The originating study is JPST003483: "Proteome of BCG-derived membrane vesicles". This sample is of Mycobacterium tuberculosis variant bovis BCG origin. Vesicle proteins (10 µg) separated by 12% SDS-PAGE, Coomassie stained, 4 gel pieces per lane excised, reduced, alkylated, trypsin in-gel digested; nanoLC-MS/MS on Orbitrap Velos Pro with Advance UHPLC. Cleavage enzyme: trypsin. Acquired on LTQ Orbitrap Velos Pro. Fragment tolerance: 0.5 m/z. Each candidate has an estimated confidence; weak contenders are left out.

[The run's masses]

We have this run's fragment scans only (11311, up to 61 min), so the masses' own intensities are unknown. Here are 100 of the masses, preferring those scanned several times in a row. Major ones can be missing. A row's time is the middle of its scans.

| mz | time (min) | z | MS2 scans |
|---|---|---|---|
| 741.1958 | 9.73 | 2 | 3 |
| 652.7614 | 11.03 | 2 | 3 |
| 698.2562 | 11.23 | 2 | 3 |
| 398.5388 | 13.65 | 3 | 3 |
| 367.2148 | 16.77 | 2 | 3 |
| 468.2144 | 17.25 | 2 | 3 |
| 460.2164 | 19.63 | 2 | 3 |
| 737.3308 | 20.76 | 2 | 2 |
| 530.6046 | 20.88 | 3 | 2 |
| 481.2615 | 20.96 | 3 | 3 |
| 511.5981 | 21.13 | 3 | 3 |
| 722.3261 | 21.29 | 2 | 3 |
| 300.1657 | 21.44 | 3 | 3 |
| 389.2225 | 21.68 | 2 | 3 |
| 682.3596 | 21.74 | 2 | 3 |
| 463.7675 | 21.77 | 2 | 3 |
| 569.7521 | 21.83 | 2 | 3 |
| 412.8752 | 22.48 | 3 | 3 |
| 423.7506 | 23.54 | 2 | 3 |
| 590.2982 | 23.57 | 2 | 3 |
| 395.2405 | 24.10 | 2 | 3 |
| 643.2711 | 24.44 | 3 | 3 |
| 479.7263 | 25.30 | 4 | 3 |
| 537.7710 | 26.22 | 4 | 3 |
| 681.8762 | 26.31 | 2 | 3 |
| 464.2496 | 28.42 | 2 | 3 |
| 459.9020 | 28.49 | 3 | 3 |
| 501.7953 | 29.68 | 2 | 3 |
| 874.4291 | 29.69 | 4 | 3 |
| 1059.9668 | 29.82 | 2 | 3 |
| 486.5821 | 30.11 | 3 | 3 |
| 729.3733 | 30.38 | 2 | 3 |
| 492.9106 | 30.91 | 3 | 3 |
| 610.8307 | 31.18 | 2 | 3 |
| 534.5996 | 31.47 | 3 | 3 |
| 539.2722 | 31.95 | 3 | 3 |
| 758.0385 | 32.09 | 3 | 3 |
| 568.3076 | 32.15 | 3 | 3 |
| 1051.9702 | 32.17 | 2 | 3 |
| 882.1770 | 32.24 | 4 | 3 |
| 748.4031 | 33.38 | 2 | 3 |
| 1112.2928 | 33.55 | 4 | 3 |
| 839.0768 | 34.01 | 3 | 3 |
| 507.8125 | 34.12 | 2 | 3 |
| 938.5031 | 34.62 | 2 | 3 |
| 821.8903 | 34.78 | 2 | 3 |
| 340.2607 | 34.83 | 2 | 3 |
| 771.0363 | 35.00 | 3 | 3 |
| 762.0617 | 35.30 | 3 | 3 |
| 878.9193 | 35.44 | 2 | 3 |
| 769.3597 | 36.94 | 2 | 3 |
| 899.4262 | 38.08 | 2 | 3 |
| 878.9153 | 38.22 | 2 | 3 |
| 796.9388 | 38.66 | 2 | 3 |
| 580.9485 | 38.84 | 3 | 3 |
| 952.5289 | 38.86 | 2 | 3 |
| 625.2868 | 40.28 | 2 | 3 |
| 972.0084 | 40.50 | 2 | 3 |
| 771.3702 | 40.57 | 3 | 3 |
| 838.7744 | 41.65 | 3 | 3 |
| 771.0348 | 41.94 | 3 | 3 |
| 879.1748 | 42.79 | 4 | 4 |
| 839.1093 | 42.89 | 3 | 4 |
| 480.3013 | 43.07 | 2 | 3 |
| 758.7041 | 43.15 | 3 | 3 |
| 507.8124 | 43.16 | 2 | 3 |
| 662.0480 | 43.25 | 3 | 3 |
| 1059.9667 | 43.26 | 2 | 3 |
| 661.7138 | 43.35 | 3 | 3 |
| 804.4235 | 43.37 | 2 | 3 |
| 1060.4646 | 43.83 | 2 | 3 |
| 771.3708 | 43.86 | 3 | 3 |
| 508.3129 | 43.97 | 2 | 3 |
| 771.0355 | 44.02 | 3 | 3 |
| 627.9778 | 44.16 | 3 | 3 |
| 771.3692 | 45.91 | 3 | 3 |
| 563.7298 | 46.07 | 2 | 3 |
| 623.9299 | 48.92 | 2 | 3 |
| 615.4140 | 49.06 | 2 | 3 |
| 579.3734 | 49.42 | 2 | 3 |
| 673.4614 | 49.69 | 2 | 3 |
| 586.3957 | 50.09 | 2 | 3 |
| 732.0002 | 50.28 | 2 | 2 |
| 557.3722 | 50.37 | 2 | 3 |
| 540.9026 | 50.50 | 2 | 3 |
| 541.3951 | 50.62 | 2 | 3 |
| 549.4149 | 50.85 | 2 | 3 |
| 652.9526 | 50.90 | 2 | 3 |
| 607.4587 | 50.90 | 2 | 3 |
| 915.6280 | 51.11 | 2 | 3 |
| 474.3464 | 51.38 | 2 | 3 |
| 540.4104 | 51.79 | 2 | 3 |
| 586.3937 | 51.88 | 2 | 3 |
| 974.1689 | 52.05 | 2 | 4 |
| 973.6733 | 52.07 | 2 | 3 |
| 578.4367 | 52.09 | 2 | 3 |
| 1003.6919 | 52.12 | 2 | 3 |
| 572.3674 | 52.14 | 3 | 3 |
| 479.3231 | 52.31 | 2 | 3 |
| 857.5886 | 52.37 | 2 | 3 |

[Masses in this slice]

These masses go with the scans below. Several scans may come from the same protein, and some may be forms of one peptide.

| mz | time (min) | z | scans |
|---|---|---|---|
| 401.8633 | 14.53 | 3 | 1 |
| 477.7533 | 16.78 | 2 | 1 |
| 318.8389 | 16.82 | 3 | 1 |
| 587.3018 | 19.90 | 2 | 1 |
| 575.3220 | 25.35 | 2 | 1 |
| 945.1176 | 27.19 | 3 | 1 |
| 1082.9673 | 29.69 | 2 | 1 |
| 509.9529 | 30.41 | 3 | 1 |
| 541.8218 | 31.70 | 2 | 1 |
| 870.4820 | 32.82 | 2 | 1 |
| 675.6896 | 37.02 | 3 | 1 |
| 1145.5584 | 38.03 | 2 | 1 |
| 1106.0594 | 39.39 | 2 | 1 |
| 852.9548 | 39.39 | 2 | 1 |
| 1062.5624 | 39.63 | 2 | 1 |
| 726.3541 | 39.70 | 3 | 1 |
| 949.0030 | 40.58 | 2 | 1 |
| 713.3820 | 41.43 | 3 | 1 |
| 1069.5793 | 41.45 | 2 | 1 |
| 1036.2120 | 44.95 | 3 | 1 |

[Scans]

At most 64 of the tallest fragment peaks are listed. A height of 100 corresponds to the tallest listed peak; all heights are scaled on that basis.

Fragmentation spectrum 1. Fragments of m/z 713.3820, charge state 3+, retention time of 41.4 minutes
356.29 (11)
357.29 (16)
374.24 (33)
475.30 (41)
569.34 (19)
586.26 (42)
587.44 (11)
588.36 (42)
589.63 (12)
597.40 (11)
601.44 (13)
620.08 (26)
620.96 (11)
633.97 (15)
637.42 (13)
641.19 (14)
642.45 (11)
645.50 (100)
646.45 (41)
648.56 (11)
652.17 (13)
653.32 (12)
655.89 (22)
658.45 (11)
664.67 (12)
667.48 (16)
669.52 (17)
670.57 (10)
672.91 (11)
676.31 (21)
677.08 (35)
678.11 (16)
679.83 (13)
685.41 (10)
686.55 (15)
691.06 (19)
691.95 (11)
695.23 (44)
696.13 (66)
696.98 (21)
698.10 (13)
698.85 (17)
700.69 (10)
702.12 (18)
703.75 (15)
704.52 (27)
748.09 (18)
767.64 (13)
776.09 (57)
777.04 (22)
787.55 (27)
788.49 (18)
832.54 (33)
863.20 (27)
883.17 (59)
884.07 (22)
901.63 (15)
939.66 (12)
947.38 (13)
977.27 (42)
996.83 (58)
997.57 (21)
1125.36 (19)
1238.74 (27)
Top candidate: GQDLGDPE(+14.02)IDALLAAGITQVK, probability 80%; or GQDLGDPEID(+14.02)ALLAAGITQVK, probability 5%
Marked peaks (top candidate):
- y3, 374.24
- y4, 475.30
- y5, 588.36
- y6, 645.50
- y8, 787.55
- y17 2+, 863.20
- y19 2+, 977.27
- b6, 586.26
- b12, 1238.74
- b12 2+, 620.08
- b13 2+, 676.31
- b16 2+, 776.09
- b17 2+, 832.54
- b18 2+, 883.17
- b20 2+, 996.83
- y3-H2O, 356.29
- b13-H2O 2+, 667.48
- b6 iso1, 587.44
- y6 iso1, 646.45
- y8 iso1, 788.49

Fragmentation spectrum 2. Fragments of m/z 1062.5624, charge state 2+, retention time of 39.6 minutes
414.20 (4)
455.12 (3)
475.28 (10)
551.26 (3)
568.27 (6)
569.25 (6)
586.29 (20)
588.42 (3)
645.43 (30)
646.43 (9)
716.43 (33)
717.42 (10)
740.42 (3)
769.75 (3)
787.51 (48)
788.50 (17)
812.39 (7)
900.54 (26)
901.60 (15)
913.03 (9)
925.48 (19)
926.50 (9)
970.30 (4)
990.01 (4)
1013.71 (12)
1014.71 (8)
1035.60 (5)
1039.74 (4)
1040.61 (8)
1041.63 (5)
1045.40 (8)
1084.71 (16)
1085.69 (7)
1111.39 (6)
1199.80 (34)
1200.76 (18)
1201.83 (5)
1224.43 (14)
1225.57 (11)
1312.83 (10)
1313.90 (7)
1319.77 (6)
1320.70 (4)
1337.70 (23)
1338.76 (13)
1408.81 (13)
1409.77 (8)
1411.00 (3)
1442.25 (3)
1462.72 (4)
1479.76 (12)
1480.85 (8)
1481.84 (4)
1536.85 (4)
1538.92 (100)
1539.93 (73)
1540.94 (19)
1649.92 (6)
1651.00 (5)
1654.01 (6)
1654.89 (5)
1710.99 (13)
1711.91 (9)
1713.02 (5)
Top candidate: GQDLGDPEIDALLAAGITQVK, probability 99%
Marked peaks:
- y4, 475.28
- y5, 588.42
- y6, 645.43
- y7, 716.43
- y8, 787.51
- y9, 900.54
- y10, 1013.71
- y11, 1084.71
- y12, 1199.80
- y13, 1312.83
- y15, 1538.92
- y16, 1654.01
- y17, 1710.99
- y19 2+, 970.30
- b4, 414.20
- b6, 586.29
- b8, 812.39
- b9, 925.48
- b10, 1040.61
- b11, 1111.39
- b13, 1337.70
- b14, 1408.81
- b15, 1479.76
- b16, 1536.85
- b17, 1649.92
- b6-H2O, 568.27
- b13-H2O, 1319.77
- b15-NH3, 1462.72
- y6 iso1, 646.43
- y7 iso1, 717.42
- y8 iso1, 788.50
- y9 iso1, 901.60
- b9 iso1, 926.50
- y10 iso1, 1014.71
- b10 iso1, 1041.63
- y11 iso1, 1085.69
- y12 iso1, 1200.76
- y13 iso1, 1313.90
- b13 iso1, 1338.76
- b14 iso1, 1409.77
- b15 iso1, 1480.85
- y15 iso1, 1539.93
- b17 iso1, 1651.00
- y16 iso1, 1654.89
- y17 iso1, 1711.91

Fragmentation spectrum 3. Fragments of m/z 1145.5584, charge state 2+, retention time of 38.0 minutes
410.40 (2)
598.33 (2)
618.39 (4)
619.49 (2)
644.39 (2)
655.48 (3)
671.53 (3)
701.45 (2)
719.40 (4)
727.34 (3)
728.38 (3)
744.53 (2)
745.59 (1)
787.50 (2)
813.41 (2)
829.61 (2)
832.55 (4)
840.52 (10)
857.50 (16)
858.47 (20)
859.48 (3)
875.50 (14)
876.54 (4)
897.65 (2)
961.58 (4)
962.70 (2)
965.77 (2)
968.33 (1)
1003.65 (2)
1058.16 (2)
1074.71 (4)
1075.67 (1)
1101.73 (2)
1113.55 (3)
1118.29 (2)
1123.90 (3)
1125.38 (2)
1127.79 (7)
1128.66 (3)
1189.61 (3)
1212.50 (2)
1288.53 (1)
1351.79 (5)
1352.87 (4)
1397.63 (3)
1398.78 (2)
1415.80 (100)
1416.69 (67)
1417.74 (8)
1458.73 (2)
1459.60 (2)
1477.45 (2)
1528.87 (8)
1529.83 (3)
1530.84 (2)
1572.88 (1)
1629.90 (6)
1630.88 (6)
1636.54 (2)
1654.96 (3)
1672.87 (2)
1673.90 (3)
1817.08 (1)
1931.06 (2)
Top candidate: AAAFNWTIPEDIELTGPM(+15.99)AAR, probability 99%
Marked peaks:
- y6, 618.39
- y7, 719.40
- y8, 832.55
- y9, 961.58
- y11, 1189.61
- y13, 1415.80
- y14, 1528.87
- y15, 1629.90
- b8, 875.50
- b13, 1458.73
- b15, 1672.87
- b6-NH3, 644.39
- b8-H2O, 857.50
- b8-NH3, 858.47
- b15-H2O, 1654.96
- y6 iso1, 619.49
- b8-NH3 iso1, 859.48
- b8 iso1, 876.54
- y9 iso1, 962.70
- y13 iso1, 1416.69
- y14 iso1, 1529.83
- y15 iso1, 1630.88
- b15 iso1, 1673.90

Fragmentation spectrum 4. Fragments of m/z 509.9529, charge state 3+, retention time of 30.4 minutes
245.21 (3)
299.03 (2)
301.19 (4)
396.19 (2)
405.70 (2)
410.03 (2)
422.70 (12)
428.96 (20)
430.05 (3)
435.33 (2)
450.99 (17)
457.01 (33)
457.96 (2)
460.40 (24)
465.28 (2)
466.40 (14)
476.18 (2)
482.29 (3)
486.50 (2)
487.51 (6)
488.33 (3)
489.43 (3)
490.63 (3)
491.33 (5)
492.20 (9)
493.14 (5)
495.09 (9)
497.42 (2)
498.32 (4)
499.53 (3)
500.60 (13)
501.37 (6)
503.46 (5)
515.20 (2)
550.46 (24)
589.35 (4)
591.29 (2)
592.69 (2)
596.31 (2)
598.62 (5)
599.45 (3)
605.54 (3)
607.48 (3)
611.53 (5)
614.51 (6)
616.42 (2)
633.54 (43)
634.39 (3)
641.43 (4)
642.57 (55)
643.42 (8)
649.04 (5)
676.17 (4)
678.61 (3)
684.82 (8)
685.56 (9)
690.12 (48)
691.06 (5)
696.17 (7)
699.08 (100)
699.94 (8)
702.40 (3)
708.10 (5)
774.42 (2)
Top candidate: unassigned

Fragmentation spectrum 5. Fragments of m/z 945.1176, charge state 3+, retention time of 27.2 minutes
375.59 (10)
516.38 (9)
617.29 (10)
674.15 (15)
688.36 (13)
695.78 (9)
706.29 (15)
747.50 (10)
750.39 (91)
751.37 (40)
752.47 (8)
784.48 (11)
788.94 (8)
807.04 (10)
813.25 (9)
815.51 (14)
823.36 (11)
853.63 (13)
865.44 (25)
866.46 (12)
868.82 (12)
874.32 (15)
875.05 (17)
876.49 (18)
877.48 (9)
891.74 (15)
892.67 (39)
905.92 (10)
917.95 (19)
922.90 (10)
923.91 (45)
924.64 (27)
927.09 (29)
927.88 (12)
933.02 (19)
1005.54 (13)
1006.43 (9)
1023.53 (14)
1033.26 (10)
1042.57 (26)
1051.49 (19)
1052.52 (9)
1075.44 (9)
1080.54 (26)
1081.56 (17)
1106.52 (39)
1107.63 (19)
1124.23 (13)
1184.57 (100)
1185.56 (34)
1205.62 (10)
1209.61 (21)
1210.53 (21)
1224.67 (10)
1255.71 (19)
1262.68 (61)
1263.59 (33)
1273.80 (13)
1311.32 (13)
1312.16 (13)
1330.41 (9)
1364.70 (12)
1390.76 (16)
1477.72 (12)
Top candidate: VLSDGDHVEVGQQLM(+15.99)EGSADPHEVLR, probability 99%
Marked peaks:
- y4, 516.38
- y6, 750.39
- y7, 865.44
- y9, 1023.53
- y10, 1080.54
- y11, 1209.61
- y20 2+, 1124.23
- y22 2+, 1210.53
- y24 2+, 1311.32
- b8, 823.36
- b10, 1051.49
- b13, 1364.70
- b14, 1477.72
- b17 2+, 905.92
- b20 2+, 1042.57
- b24 2+, 1273.80
- b25 2+, 1330.41
- y9-H2O, 1005.54
- b7-H2O, 706.29
- y6 iso1, 751.37
- y7 iso1, 866.46
- y9-H2O iso1, 1006.43
- b10 iso1, 1052.52
- y10 iso1, 1081.56

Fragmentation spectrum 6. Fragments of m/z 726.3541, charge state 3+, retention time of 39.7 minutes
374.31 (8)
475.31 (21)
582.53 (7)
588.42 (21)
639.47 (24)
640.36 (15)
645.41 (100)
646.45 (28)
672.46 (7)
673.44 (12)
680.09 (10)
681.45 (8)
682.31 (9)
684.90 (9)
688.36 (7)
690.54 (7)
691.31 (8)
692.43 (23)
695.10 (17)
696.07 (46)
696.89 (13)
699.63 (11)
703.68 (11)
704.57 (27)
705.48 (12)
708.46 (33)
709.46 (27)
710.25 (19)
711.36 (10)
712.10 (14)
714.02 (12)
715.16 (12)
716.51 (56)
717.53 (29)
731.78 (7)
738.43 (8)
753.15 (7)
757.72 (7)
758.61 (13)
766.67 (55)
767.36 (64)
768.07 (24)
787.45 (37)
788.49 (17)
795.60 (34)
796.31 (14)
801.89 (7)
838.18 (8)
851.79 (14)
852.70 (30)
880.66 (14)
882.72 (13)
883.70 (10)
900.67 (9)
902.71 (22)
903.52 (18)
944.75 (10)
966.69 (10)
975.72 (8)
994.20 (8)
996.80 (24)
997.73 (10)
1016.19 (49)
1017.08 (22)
Relative to scan 2, this peptide measures about 52.93 Da heavier. The peaks in common include that scan's y4, y5, y6, y7, y8 and y9. Moved by the same mass, divided by the ion's charge: scan 2's y19 2+ to 996.80.
Top candidate: GQDLGDPEIDALLAAGITQVK, carrying an iron(III) ion in place of three protons (+52.911 Da) at an undetermined site, probability 90%
Marked peaks:
- y3, 374.31
- y4, 475.31
- y5, 588.42
- y6, 645.41
- y7, 716.51
- y8, 787.45
- y9, 900.67
- y17 2+, 882.72
- y19 2+, 996.80
- b12 2+, 639.47
- b13 2+, 696.07
- b15 2+, 766.67
- b16 2+, 795.60
- b18 2+, 902.71
- b19 2+, 966.69
- b20 2+, 1016.19
- y6 iso1, 646.45
- y7 iso1, 717.53
- y8 iso1, 788.49

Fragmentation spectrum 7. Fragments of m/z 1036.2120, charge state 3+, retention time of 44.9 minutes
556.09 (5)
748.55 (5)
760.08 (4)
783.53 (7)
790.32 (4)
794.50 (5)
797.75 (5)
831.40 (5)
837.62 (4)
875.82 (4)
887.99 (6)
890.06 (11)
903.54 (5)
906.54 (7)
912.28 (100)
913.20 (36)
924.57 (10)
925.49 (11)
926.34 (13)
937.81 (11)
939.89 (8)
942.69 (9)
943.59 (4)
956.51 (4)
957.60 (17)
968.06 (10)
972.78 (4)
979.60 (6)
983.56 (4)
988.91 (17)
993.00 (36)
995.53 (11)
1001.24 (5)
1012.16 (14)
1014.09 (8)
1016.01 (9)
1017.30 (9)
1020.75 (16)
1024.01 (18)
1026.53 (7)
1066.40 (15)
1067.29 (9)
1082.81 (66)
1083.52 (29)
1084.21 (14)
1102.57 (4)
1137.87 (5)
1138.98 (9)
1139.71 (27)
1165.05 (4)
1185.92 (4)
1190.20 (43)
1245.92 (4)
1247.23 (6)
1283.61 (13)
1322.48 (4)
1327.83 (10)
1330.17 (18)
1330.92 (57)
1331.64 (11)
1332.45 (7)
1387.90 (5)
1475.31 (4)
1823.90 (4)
Top candidate: SASSNPALTLPEDPREIPDVISQALSELR isolated at M+1, probability 40%; or SASSNPALTLPEDPREIPDVISQ(+0.98)ALSELR, probability 15%
Marked peaks (top candidate):
- y8, 903.54
- y12, 1327.83
- y16 2+, 912.28
- y19 2+, 1082.81
- y20 2+, 1138.98
- y22 3+, 831.40
- y24 2+, 1330.17
- b10, 942.69
- b13, 1283.61
- b17 2+, 890.06
- b10-H2O, 924.57
- b10-NH3 or y25 3+, 925.49
- b10 iso1, 943.59

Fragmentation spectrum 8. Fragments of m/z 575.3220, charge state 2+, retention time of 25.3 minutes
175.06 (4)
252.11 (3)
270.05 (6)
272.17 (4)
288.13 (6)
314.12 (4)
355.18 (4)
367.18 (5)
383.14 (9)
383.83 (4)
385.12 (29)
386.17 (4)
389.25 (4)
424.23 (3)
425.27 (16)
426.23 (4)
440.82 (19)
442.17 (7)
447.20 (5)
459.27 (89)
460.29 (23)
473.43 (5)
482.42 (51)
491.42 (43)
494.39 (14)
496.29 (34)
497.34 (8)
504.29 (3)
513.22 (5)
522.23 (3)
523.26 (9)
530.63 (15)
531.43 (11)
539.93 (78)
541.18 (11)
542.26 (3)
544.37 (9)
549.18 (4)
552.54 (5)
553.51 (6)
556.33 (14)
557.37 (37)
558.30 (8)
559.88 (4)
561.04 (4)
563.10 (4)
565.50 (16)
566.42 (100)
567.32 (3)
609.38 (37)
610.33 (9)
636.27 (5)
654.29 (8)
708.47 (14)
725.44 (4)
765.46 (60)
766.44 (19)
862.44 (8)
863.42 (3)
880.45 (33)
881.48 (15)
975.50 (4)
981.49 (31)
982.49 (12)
Top candidate: APTN(+0.98)GVIAHLR, probability 99%
Marked peaks:
- y1, 175.06
- y2, 288.13
- y3, 425.27
- y4, 496.29
- y5, 609.38
- y6, 708.47
- y7, 765.46
- y7 2+, 383.14
- y8, 880.45
- y8 2+, 440.82
- y9, 981.49
- y9 2+, 491.42
- y10 2+, 539.93
- b3, 270.05
- b4, 385.12
- b5, 442.17
- b6, 541.18
- b7, 654.29
- b8, 725.44
- b9, 862.44
- b10, 975.50
- b3-H2O, 252.11
- b4-H2O, 367.18
- b5-H2O, 424.23
- b6-H2O, 523.26
- b7-H2O, 636.27
- a6, 513.22
- parent-H2O 2+, 566.42
- b4 iso1, 386.17
- y3 iso1, 426.23
- y4 iso1, 497.34
- b6 iso1, 542.26
- y5 iso1, 610.33
- y7 iso1, 766.44
- y8 iso1, 881.48
- y9 iso1, 982.49

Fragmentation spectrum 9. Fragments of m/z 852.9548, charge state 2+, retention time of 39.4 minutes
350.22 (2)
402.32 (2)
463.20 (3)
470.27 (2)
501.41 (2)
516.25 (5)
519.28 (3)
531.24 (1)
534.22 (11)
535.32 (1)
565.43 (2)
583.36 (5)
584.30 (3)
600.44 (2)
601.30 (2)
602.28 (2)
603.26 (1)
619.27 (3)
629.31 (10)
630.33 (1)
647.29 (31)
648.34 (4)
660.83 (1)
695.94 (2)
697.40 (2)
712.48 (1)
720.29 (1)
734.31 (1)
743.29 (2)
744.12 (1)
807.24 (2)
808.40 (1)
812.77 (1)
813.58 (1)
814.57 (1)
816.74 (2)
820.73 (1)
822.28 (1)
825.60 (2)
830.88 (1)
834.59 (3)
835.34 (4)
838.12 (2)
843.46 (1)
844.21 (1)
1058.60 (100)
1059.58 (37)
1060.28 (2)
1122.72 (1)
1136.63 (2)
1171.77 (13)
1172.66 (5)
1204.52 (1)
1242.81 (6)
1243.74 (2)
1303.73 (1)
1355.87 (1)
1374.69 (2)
Top candidate: M(+15.99)SDLAIPFDVVVAGVR, probability 99%
Marked peaks:
- y6, 600.44
- y10, 1058.60
- y11, 1171.77
- y12, 1242.81
- b4, 463.20
- b5, 534.22
- b6, 647.29
- y6-NH3, 583.36
- b5-H2O, 516.25
- b6-H2O, 629.31
- a6, 619.27
- b5 iso1, 535.32
- b6-H2O iso1, 630.33
- b6 iso1, 648.34
- y10 iso1, 1059.58
- y11 iso1, 1172.66
- y12 iso1, 1243.74

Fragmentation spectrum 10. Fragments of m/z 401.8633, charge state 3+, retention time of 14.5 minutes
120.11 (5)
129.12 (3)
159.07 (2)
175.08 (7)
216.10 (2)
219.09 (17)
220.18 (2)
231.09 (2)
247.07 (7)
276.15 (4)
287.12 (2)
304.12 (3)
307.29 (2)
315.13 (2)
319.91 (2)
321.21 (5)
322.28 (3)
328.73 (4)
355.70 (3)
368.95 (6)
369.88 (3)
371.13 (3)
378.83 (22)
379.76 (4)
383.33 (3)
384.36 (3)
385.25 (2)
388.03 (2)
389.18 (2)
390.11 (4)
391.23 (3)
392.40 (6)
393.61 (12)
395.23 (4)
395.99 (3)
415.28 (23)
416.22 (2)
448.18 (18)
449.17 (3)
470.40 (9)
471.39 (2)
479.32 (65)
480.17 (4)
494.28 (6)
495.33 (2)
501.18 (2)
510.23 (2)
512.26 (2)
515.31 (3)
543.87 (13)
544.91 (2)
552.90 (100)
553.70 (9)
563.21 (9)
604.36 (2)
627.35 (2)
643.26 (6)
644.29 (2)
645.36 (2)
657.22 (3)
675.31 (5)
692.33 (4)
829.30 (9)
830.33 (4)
Top candidate: VFKHEDGSER, probability 99%
Marked peaks:
- y1, 175.08
- y2, 304.12
- y4, 448.18
- y5, 563.21
- y6, 692.33
- y7, 829.30
- y7 2+, 415.28
- y8 2+, 479.32
- y9 2+, 552.90
- b2, 247.07
- b5 2+, 321.21
- b6 2+, 378.83
- b9 2+, 515.31
- y8-H2O 2+, 470.40
- y9-H2O 2+, 543.87
- b4-H2O, 494.28
- a2, 219.09
- imm(F), 120.11
- y4 iso1, 449.17
- y7 iso1, 830.33

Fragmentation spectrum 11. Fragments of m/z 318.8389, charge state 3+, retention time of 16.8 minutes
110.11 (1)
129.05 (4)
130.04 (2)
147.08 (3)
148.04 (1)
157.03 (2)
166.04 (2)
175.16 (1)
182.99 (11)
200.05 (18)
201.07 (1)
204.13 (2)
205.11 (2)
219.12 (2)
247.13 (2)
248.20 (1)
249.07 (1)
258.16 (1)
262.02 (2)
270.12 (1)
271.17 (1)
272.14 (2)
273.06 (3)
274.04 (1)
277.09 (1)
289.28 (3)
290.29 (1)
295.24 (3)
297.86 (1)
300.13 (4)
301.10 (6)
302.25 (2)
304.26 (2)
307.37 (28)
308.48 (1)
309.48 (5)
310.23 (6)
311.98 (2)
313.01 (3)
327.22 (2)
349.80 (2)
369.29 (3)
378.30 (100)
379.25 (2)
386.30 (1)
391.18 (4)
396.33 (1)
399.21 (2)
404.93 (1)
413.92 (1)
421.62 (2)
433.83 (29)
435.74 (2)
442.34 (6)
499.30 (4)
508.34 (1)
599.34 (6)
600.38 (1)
Top candidate: AQGVSIHDK, probability 99%
Marked peaks:
- y1, 147.08
- y2, 262.02
- y5, 599.34
- y5 2+, 300.13
- y7 2+, 378.30
- y8 2+, 442.34
- b2, 200.05
- b2-NH3, 182.99
- y5 iso1, 600.38

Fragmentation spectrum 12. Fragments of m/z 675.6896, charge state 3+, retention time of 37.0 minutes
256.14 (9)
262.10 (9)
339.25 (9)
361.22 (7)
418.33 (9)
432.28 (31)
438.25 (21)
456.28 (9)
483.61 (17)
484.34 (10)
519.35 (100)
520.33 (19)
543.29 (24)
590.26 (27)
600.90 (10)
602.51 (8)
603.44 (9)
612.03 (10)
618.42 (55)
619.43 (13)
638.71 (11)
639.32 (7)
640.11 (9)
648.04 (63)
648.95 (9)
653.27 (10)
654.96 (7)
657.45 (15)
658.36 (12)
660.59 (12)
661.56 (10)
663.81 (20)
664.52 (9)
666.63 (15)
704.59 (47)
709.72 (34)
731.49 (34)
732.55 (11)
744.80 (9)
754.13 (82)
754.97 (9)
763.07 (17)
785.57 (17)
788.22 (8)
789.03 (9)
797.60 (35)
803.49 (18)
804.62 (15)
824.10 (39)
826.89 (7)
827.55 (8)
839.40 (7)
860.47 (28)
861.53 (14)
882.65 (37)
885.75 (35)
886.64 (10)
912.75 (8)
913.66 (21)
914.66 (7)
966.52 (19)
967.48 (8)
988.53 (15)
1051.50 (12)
Top candidate: unknown

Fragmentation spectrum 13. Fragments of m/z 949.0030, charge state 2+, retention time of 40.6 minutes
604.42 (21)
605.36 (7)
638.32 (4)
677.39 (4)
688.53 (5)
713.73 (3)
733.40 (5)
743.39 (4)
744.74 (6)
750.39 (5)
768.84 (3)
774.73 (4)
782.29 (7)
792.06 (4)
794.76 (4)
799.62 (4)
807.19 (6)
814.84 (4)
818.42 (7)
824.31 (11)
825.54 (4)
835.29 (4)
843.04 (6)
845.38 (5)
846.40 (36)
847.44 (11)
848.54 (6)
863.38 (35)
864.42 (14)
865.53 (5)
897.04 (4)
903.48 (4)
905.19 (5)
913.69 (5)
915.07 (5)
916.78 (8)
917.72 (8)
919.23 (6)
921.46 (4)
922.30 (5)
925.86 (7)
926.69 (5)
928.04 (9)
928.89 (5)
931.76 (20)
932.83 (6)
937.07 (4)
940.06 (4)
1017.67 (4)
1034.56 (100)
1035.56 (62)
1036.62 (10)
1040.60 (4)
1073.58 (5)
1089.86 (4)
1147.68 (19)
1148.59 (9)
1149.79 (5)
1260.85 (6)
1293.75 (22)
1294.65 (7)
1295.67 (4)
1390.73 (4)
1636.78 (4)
Top candidate: VM(+15.99)FNELLPLGYPFVNK, probability 99%
Marked peaks:
- y5, 604.42
- y7, 824.31
- y9, 1034.56
- y10, 1147.68
- y11, 1260.85
- b7, 863.38
- b9, 1073.58
- b11, 1293.75
- b12, 1390.73
- b14, 1636.78
- b6-NH3, 733.40
- b7-H2O, 845.38
- b7-NH3, 846.40
- y5 iso1, 605.36
- b7-NH3 iso1, 847.44
- b7 iso1, 864.42
- y9 iso1, 1035.56
- y10 iso1, 1148.59
- b11 iso1, 1294.65

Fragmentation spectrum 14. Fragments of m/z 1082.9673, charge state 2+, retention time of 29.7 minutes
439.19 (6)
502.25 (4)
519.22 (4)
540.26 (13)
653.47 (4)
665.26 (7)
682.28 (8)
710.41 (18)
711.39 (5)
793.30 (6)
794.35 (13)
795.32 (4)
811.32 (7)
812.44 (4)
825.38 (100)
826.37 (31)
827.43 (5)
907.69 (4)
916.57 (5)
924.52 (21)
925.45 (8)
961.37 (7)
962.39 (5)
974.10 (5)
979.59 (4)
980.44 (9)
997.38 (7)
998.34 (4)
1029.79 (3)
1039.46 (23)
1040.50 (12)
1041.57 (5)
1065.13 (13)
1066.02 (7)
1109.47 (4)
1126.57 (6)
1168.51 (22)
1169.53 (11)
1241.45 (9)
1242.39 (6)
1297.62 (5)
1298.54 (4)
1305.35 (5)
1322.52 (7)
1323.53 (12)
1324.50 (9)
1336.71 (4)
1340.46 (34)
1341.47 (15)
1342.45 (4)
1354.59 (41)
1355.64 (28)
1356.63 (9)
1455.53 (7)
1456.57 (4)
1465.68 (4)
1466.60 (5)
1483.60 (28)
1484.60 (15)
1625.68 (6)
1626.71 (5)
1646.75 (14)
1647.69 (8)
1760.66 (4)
Top candidate: AFDANYEGEEDVN(+0.98)GLTTYR, probability 99%
Marked peaks:
- y3, 439.19
- y4, 540.26
- y5, 653.47
- y6, 710.41
- y7, 825.38
- y8, 924.52
- y9, 1039.46
- y10, 1168.51
- y11, 1297.62
- y12, 1354.59
- y13, 1483.60
- y14, 1646.75
- y15, 1760.66
- y16 2+, 916.57
- y17 2+, 974.10
- b5, 519.22
- b6, 682.28
- b7, 811.32
- b9, 997.38
- b11, 1241.45
- b12, 1340.46
- b13, 1455.53
- b15, 1625.68
- y12-H2O, 1336.71
- y13-H2O, 1465.68
- y13-NH3, 1466.60
- b5-NH3, 502.25
- b6-NH3, 665.26
- b7-H2O, 793.30
- b7-NH3, 794.35
- b9-NH3, 980.44
- b10-NH3, 1109.47
- b12-H2O, 1322.52
- b12-NH3, 1323.53
- y6 iso1, 711.39
- b7-NH3 iso1, 795.32
- b7 iso1, 812.44
- y7 iso1, 826.37
- y8 iso1, 925.45
- b9 iso1, 998.34
- y9 iso1, 1040.50
- y10 iso1, 1169.53
- b11 iso1, 1242.39
- y11 iso1, 1298.54
- b12-NH3 iso1, 1324.50
- b12 iso1, 1341.47
- y12 iso1, 1355.64
- b13 iso1, 1456.57
- y13 iso1, 1484.60
- b15 iso1, 1626.71
- y14 iso1, 1647.69

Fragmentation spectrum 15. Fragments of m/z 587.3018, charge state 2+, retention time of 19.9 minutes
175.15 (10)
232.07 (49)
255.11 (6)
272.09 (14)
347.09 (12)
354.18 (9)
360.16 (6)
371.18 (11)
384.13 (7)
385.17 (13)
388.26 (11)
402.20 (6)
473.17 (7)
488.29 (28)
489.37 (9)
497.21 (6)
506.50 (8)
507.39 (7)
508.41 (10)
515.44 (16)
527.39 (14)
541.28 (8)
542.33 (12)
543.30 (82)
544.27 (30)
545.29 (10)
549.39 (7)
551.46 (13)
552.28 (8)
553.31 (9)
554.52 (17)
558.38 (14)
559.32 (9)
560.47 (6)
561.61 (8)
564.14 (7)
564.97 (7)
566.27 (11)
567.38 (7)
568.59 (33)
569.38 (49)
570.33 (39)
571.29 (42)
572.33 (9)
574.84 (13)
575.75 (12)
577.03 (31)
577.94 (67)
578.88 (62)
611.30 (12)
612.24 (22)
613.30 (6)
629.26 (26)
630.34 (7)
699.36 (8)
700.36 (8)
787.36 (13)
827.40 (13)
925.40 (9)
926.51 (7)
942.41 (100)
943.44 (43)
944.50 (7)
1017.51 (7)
Top candidate: RLNLSNEDGR, probability 80%
Marked peaks:
- y1, 175.15
- y2, 232.07
- y3, 347.09
- y9, 1017.51
- b3, 384.13
- b4, 497.21
- b7, 827.40
- b8, 942.41
- b5-H2O, 566.27
- b8-NH3, 925.40
- parent-H2O 2+, 577.94
- b8-NH3 iso1, 926.51
- b8 iso1, 943.44

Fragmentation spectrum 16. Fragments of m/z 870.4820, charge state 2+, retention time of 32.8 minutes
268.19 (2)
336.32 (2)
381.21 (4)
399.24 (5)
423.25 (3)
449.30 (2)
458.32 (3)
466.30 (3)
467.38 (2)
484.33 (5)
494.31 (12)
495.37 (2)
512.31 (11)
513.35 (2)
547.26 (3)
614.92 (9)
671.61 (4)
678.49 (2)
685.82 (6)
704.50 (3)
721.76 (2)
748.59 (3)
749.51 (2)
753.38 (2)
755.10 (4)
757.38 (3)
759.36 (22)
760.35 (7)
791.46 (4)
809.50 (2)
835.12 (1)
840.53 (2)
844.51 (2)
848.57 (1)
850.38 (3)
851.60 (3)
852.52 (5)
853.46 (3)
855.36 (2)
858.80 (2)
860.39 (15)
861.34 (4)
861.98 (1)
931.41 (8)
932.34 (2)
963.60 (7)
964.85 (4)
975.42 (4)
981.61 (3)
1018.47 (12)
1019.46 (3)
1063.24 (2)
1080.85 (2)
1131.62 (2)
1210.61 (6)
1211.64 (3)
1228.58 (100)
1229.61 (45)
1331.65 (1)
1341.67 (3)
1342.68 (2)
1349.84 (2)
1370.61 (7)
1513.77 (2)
Top candidate: LLATLPISATPDGVSER, probability 99%
Marked peaks:
- y5, 547.26
- y7, 759.36
- y8, 860.39
- y9, 931.41
- y9 2+, 466.30
- y10, 1018.47
- y11, 1131.62
- y12, 1228.58
- y12 2+, 614.92
- y13, 1341.67
- y15 2+, 757.38
- b4, 399.24
- b5, 512.31
- b8, 809.50
- b10, 981.61
- y12-H2O, 1210.61
- b4-H2O, 381.21
- b5-H2O, 494.31
- b7-H2O, 704.50
- b8-H2O, 791.46
- b10-H2O, 963.60
- a5, 484.33
- a9, 852.52
- b5-H2O iso1, 495.37
- b5 iso1, 513.35
- y7 iso1, 760.35
- y8 iso1, 861.34
- y9 iso1, 932.34
- y10 iso1, 1019.46
- y12 iso1, 1229.61
- y13 iso1, 1342.68

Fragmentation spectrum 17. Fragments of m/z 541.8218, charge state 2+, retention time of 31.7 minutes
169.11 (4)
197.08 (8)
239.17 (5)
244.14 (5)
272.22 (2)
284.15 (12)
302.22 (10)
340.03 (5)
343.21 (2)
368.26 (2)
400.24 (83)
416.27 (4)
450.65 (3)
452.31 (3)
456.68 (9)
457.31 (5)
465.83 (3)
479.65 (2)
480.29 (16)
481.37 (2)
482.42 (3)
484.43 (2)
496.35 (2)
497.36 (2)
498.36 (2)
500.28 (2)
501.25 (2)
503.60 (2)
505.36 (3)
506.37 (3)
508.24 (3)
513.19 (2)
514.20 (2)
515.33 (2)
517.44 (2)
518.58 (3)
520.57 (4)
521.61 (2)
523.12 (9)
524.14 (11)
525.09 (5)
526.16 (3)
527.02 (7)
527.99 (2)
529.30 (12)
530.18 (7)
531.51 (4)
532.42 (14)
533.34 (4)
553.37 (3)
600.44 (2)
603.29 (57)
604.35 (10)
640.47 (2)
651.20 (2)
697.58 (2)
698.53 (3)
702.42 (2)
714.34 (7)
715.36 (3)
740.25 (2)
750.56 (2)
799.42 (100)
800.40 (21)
Top candidate: LGIPVPYAPR, probability 99%
Marked peaks:
- y2, 272.22
- y3, 343.21
- y4, 506.37
- y5, 603.29
- y5 2+, 302.22
- y6, 702.42
- y7, 799.42
- y7 2+, 400.24
- y8 2+, 456.68
- b3, 284.15
- b5, 480.29
- b5 iso1, 481.37
- y5 iso1, 604.35
- y7 iso1, 800.40

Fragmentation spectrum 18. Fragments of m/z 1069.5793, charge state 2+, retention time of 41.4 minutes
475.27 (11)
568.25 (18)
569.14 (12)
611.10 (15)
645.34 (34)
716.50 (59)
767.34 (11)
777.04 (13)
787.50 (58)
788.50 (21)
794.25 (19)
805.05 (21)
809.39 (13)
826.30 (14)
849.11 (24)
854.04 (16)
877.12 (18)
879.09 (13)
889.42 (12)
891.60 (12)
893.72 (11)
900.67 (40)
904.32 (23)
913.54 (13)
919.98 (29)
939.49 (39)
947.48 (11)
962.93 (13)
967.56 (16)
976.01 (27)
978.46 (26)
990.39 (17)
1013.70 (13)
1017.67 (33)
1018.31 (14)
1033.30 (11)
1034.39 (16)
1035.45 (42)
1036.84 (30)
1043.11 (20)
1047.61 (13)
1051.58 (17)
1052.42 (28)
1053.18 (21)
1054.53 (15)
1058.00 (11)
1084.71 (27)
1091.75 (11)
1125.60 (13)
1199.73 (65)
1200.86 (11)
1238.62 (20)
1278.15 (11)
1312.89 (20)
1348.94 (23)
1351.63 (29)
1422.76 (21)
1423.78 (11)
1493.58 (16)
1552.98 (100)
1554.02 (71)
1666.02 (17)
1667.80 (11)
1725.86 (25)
Relative to scan 2, this peptide measures about 14.03 Da heavier. The peaks in common include scan 2's y6, y7, y8, y9, y10, y11, y12 and y13. Moved by the same mass: that scan's b8 to 826.30, b9 to 939.49, b10 to 1054.53, b11 to 1125.60, b13 to 1351.63.
Top candidate: GQDLGDPE(+14.02)IDALLAAGITQVK, probability 85%
Marked peaks:
- y4, 475.27
- y6, 645.34
- y7, 716.50
- y8, 787.50
- y9, 900.67
- y10, 1013.70
- y11, 1084.71
- y12, 1199.73
- y13, 1312.89
- y15, 1552.98
- y15 2+, 777.04
- b8, 826.30
- b9, 939.49
- b10, 1054.53
- b11, 1125.60
- b12, 1238.62
- b13, 1351.63
- b14, 1422.76
- b6-H2O, 568.25
- b8-NH3, 809.39
- y8 iso1, 788.50
- y12 iso1, 1200.86
- b14 iso1, 1423.78
- y15 iso1, 1554.02

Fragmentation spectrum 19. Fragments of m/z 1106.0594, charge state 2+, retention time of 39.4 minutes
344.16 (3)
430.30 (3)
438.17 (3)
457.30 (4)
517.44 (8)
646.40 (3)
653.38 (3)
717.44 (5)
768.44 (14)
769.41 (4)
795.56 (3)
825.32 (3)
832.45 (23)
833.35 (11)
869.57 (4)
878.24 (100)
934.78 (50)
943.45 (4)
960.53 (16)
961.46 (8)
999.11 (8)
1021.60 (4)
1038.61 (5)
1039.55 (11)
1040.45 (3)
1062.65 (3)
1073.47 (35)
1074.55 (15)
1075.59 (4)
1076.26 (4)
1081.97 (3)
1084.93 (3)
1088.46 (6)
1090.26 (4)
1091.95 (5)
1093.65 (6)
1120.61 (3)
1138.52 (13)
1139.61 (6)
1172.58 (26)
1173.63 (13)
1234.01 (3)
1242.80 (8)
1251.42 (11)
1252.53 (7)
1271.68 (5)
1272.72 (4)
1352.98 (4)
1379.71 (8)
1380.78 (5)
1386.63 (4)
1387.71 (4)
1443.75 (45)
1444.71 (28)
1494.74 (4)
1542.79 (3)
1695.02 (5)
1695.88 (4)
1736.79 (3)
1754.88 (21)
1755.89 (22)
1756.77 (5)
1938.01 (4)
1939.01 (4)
Top candidate: DVELPDVGDVVLQDAESGVVR, probability 99%
Marked peaks:
- y4, 430.30
- y5, 517.44
- y6, 646.40
- y7, 717.44
- y8, 832.45
- y9, 960.53
- y10, 1073.47
- y11, 1172.58
- y12, 1271.68
- y13, 1386.63
- y14, 1443.75
- y15, 1542.79
- y17, 1754.88
- y17 2+, 878.24
- y18 2+, 934.78
- y19 2+, 999.11
- b3, 344.16
- b4, 457.30
- b7, 768.44
- b8, 825.32
- b10, 1039.55
- b11, 1138.52
- b13, 1379.71
- b14, 1494.74
- b19, 1938.01
- y9-NH3, 943.45
- y17-H2O, 1736.79
- b10-H2O, 1021.60
- b11-H2O, 1120.61
- b7 iso1, 769.41
- y8 iso1, 833.35
- y9 iso1, 961.46
- b10 iso1, 1040.45
- y10 iso1, 1074.55
- b11 iso1, 1139.61
- y11 iso1, 1173.63
- y12 iso1, 1272.72
- b13 iso1, 1380.78
- y13 iso1, 1387.71
- y14 iso1, 1444.71
- y17 iso1, 1755.89
- b19 iso1, 1939.01

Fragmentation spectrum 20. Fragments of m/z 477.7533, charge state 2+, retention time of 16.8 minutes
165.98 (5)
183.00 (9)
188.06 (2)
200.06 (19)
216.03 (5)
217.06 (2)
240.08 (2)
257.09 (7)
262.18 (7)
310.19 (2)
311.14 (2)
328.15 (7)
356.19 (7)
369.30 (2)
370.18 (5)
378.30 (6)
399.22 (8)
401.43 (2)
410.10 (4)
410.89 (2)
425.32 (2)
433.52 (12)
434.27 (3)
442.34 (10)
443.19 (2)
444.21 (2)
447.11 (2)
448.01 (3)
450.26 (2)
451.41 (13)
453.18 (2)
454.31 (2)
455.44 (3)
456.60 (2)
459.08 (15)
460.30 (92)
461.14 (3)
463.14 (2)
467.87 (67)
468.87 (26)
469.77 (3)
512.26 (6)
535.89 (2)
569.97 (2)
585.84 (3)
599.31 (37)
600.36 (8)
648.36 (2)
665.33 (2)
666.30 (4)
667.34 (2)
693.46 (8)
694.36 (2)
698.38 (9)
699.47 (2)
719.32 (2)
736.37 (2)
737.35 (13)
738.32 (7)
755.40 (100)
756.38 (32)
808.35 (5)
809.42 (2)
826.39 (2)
Same neutral mass as scan 11, at another charge and at about the same time. Shared peaks include that scan's b2, y2, y5, y7 2+ and y8 2+.
Top candidate: AQGVSIHDK, probability 99%
Marked peaks:
- y2, 262.18
- y3, 399.22
- y4, 512.26
- y5, 599.31
- y6, 698.38
- y7, 755.40
- y7 2+, 378.30
- y8 2+, 442.34
- b2, 200.06
- b3, 257.09
- b4, 356.19
- b5, 443.19
- b7, 693.46
- b8, 808.35
- y7-H2O, 737.35
- y8-H2O 2+, 433.52
- b2-NH3, 183.00
- b3-NH3, 240.08
- a4, 328.15
- a7, 665.33
- y5 iso1, 600.36
- b7 iso1, 694.36
- y6 iso1, 699.47
- y7 iso1, 756.38
- b8 iso1, 809.42

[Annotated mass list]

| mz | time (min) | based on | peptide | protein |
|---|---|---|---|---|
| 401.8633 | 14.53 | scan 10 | VFKHEDGSER | rpoC |
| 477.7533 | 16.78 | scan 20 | AQGVSIHDK | rpoC |
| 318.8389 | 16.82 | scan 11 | AQGVSIHDK | rpoC |
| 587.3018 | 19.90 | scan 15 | RLNLSNEDGR (uncertain) | clcA, if the peptide is right |
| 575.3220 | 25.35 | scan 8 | APTN(+0.98)GVIAHLR | enc |
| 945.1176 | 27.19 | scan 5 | VLSDGDHVEVGQQLM(+15.99)EGSADPHEVLR | rpoC |
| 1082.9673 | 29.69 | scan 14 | AFDANYEGEEDVN(+0.98)GLTTYR | Membrane protein (A0A0E8U447) |
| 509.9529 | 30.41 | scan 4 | unlabelled | - |
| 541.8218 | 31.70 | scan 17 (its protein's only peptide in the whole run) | LGIPVPYAPR | Rv1401 (rests on one peptide) |
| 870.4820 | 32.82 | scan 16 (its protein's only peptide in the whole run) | LLATLPISATPDGVSER | ephH (rests on one peptide) |
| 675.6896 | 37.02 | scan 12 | unlabelled | - |
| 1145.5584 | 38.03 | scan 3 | AAAFNWTIPEDIELTGPM(+15.99)AAR | Hydrolase (A0A045ISS9) |
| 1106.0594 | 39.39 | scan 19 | DVELPDVGDVVLQDAESGVVR | Rv1480 |
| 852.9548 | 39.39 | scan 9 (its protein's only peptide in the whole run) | M(+15.99)SDLAIPFDVVVAGVR | Esterase of the alpha-beta hydrolase superfamily (A0A0E8NSG4) (rests on one peptide) |
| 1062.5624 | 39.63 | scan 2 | GQDLGDPEIDALLAAGITQVK | rpoC |
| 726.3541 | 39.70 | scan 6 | GQDLGDPEIDALLAAGITQVK plus an iron(III) ion in place of three protons (+52.911 Da), site not determined | rpoC |
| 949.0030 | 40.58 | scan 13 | VM(+15.99)FNELLPLGYPFVNK | rpoC |
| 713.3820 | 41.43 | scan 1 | GQDLGDPE(+14.02)IDALLAAGITQVK (site uncertain) | rpoC |
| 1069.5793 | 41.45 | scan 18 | GQDLGDPE(+14.02)IDALLAAGITQVK | rpoC |
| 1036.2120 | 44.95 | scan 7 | SASSNPALTLPEDPREIPDVISQALSELR isolated at M+1 (only a guess) | enc, if the peptide is right |

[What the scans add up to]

- Scans 1, 2, 5, 6, 10, 11, 13, 18 and 20: 5 peptides of DNA-directed RNA polymerase subunit beta' (rpoC, P9WGY7). These scans cover residues 671-686, 941-961, 1088-1123 and 1144-1152 of its 1316 residues.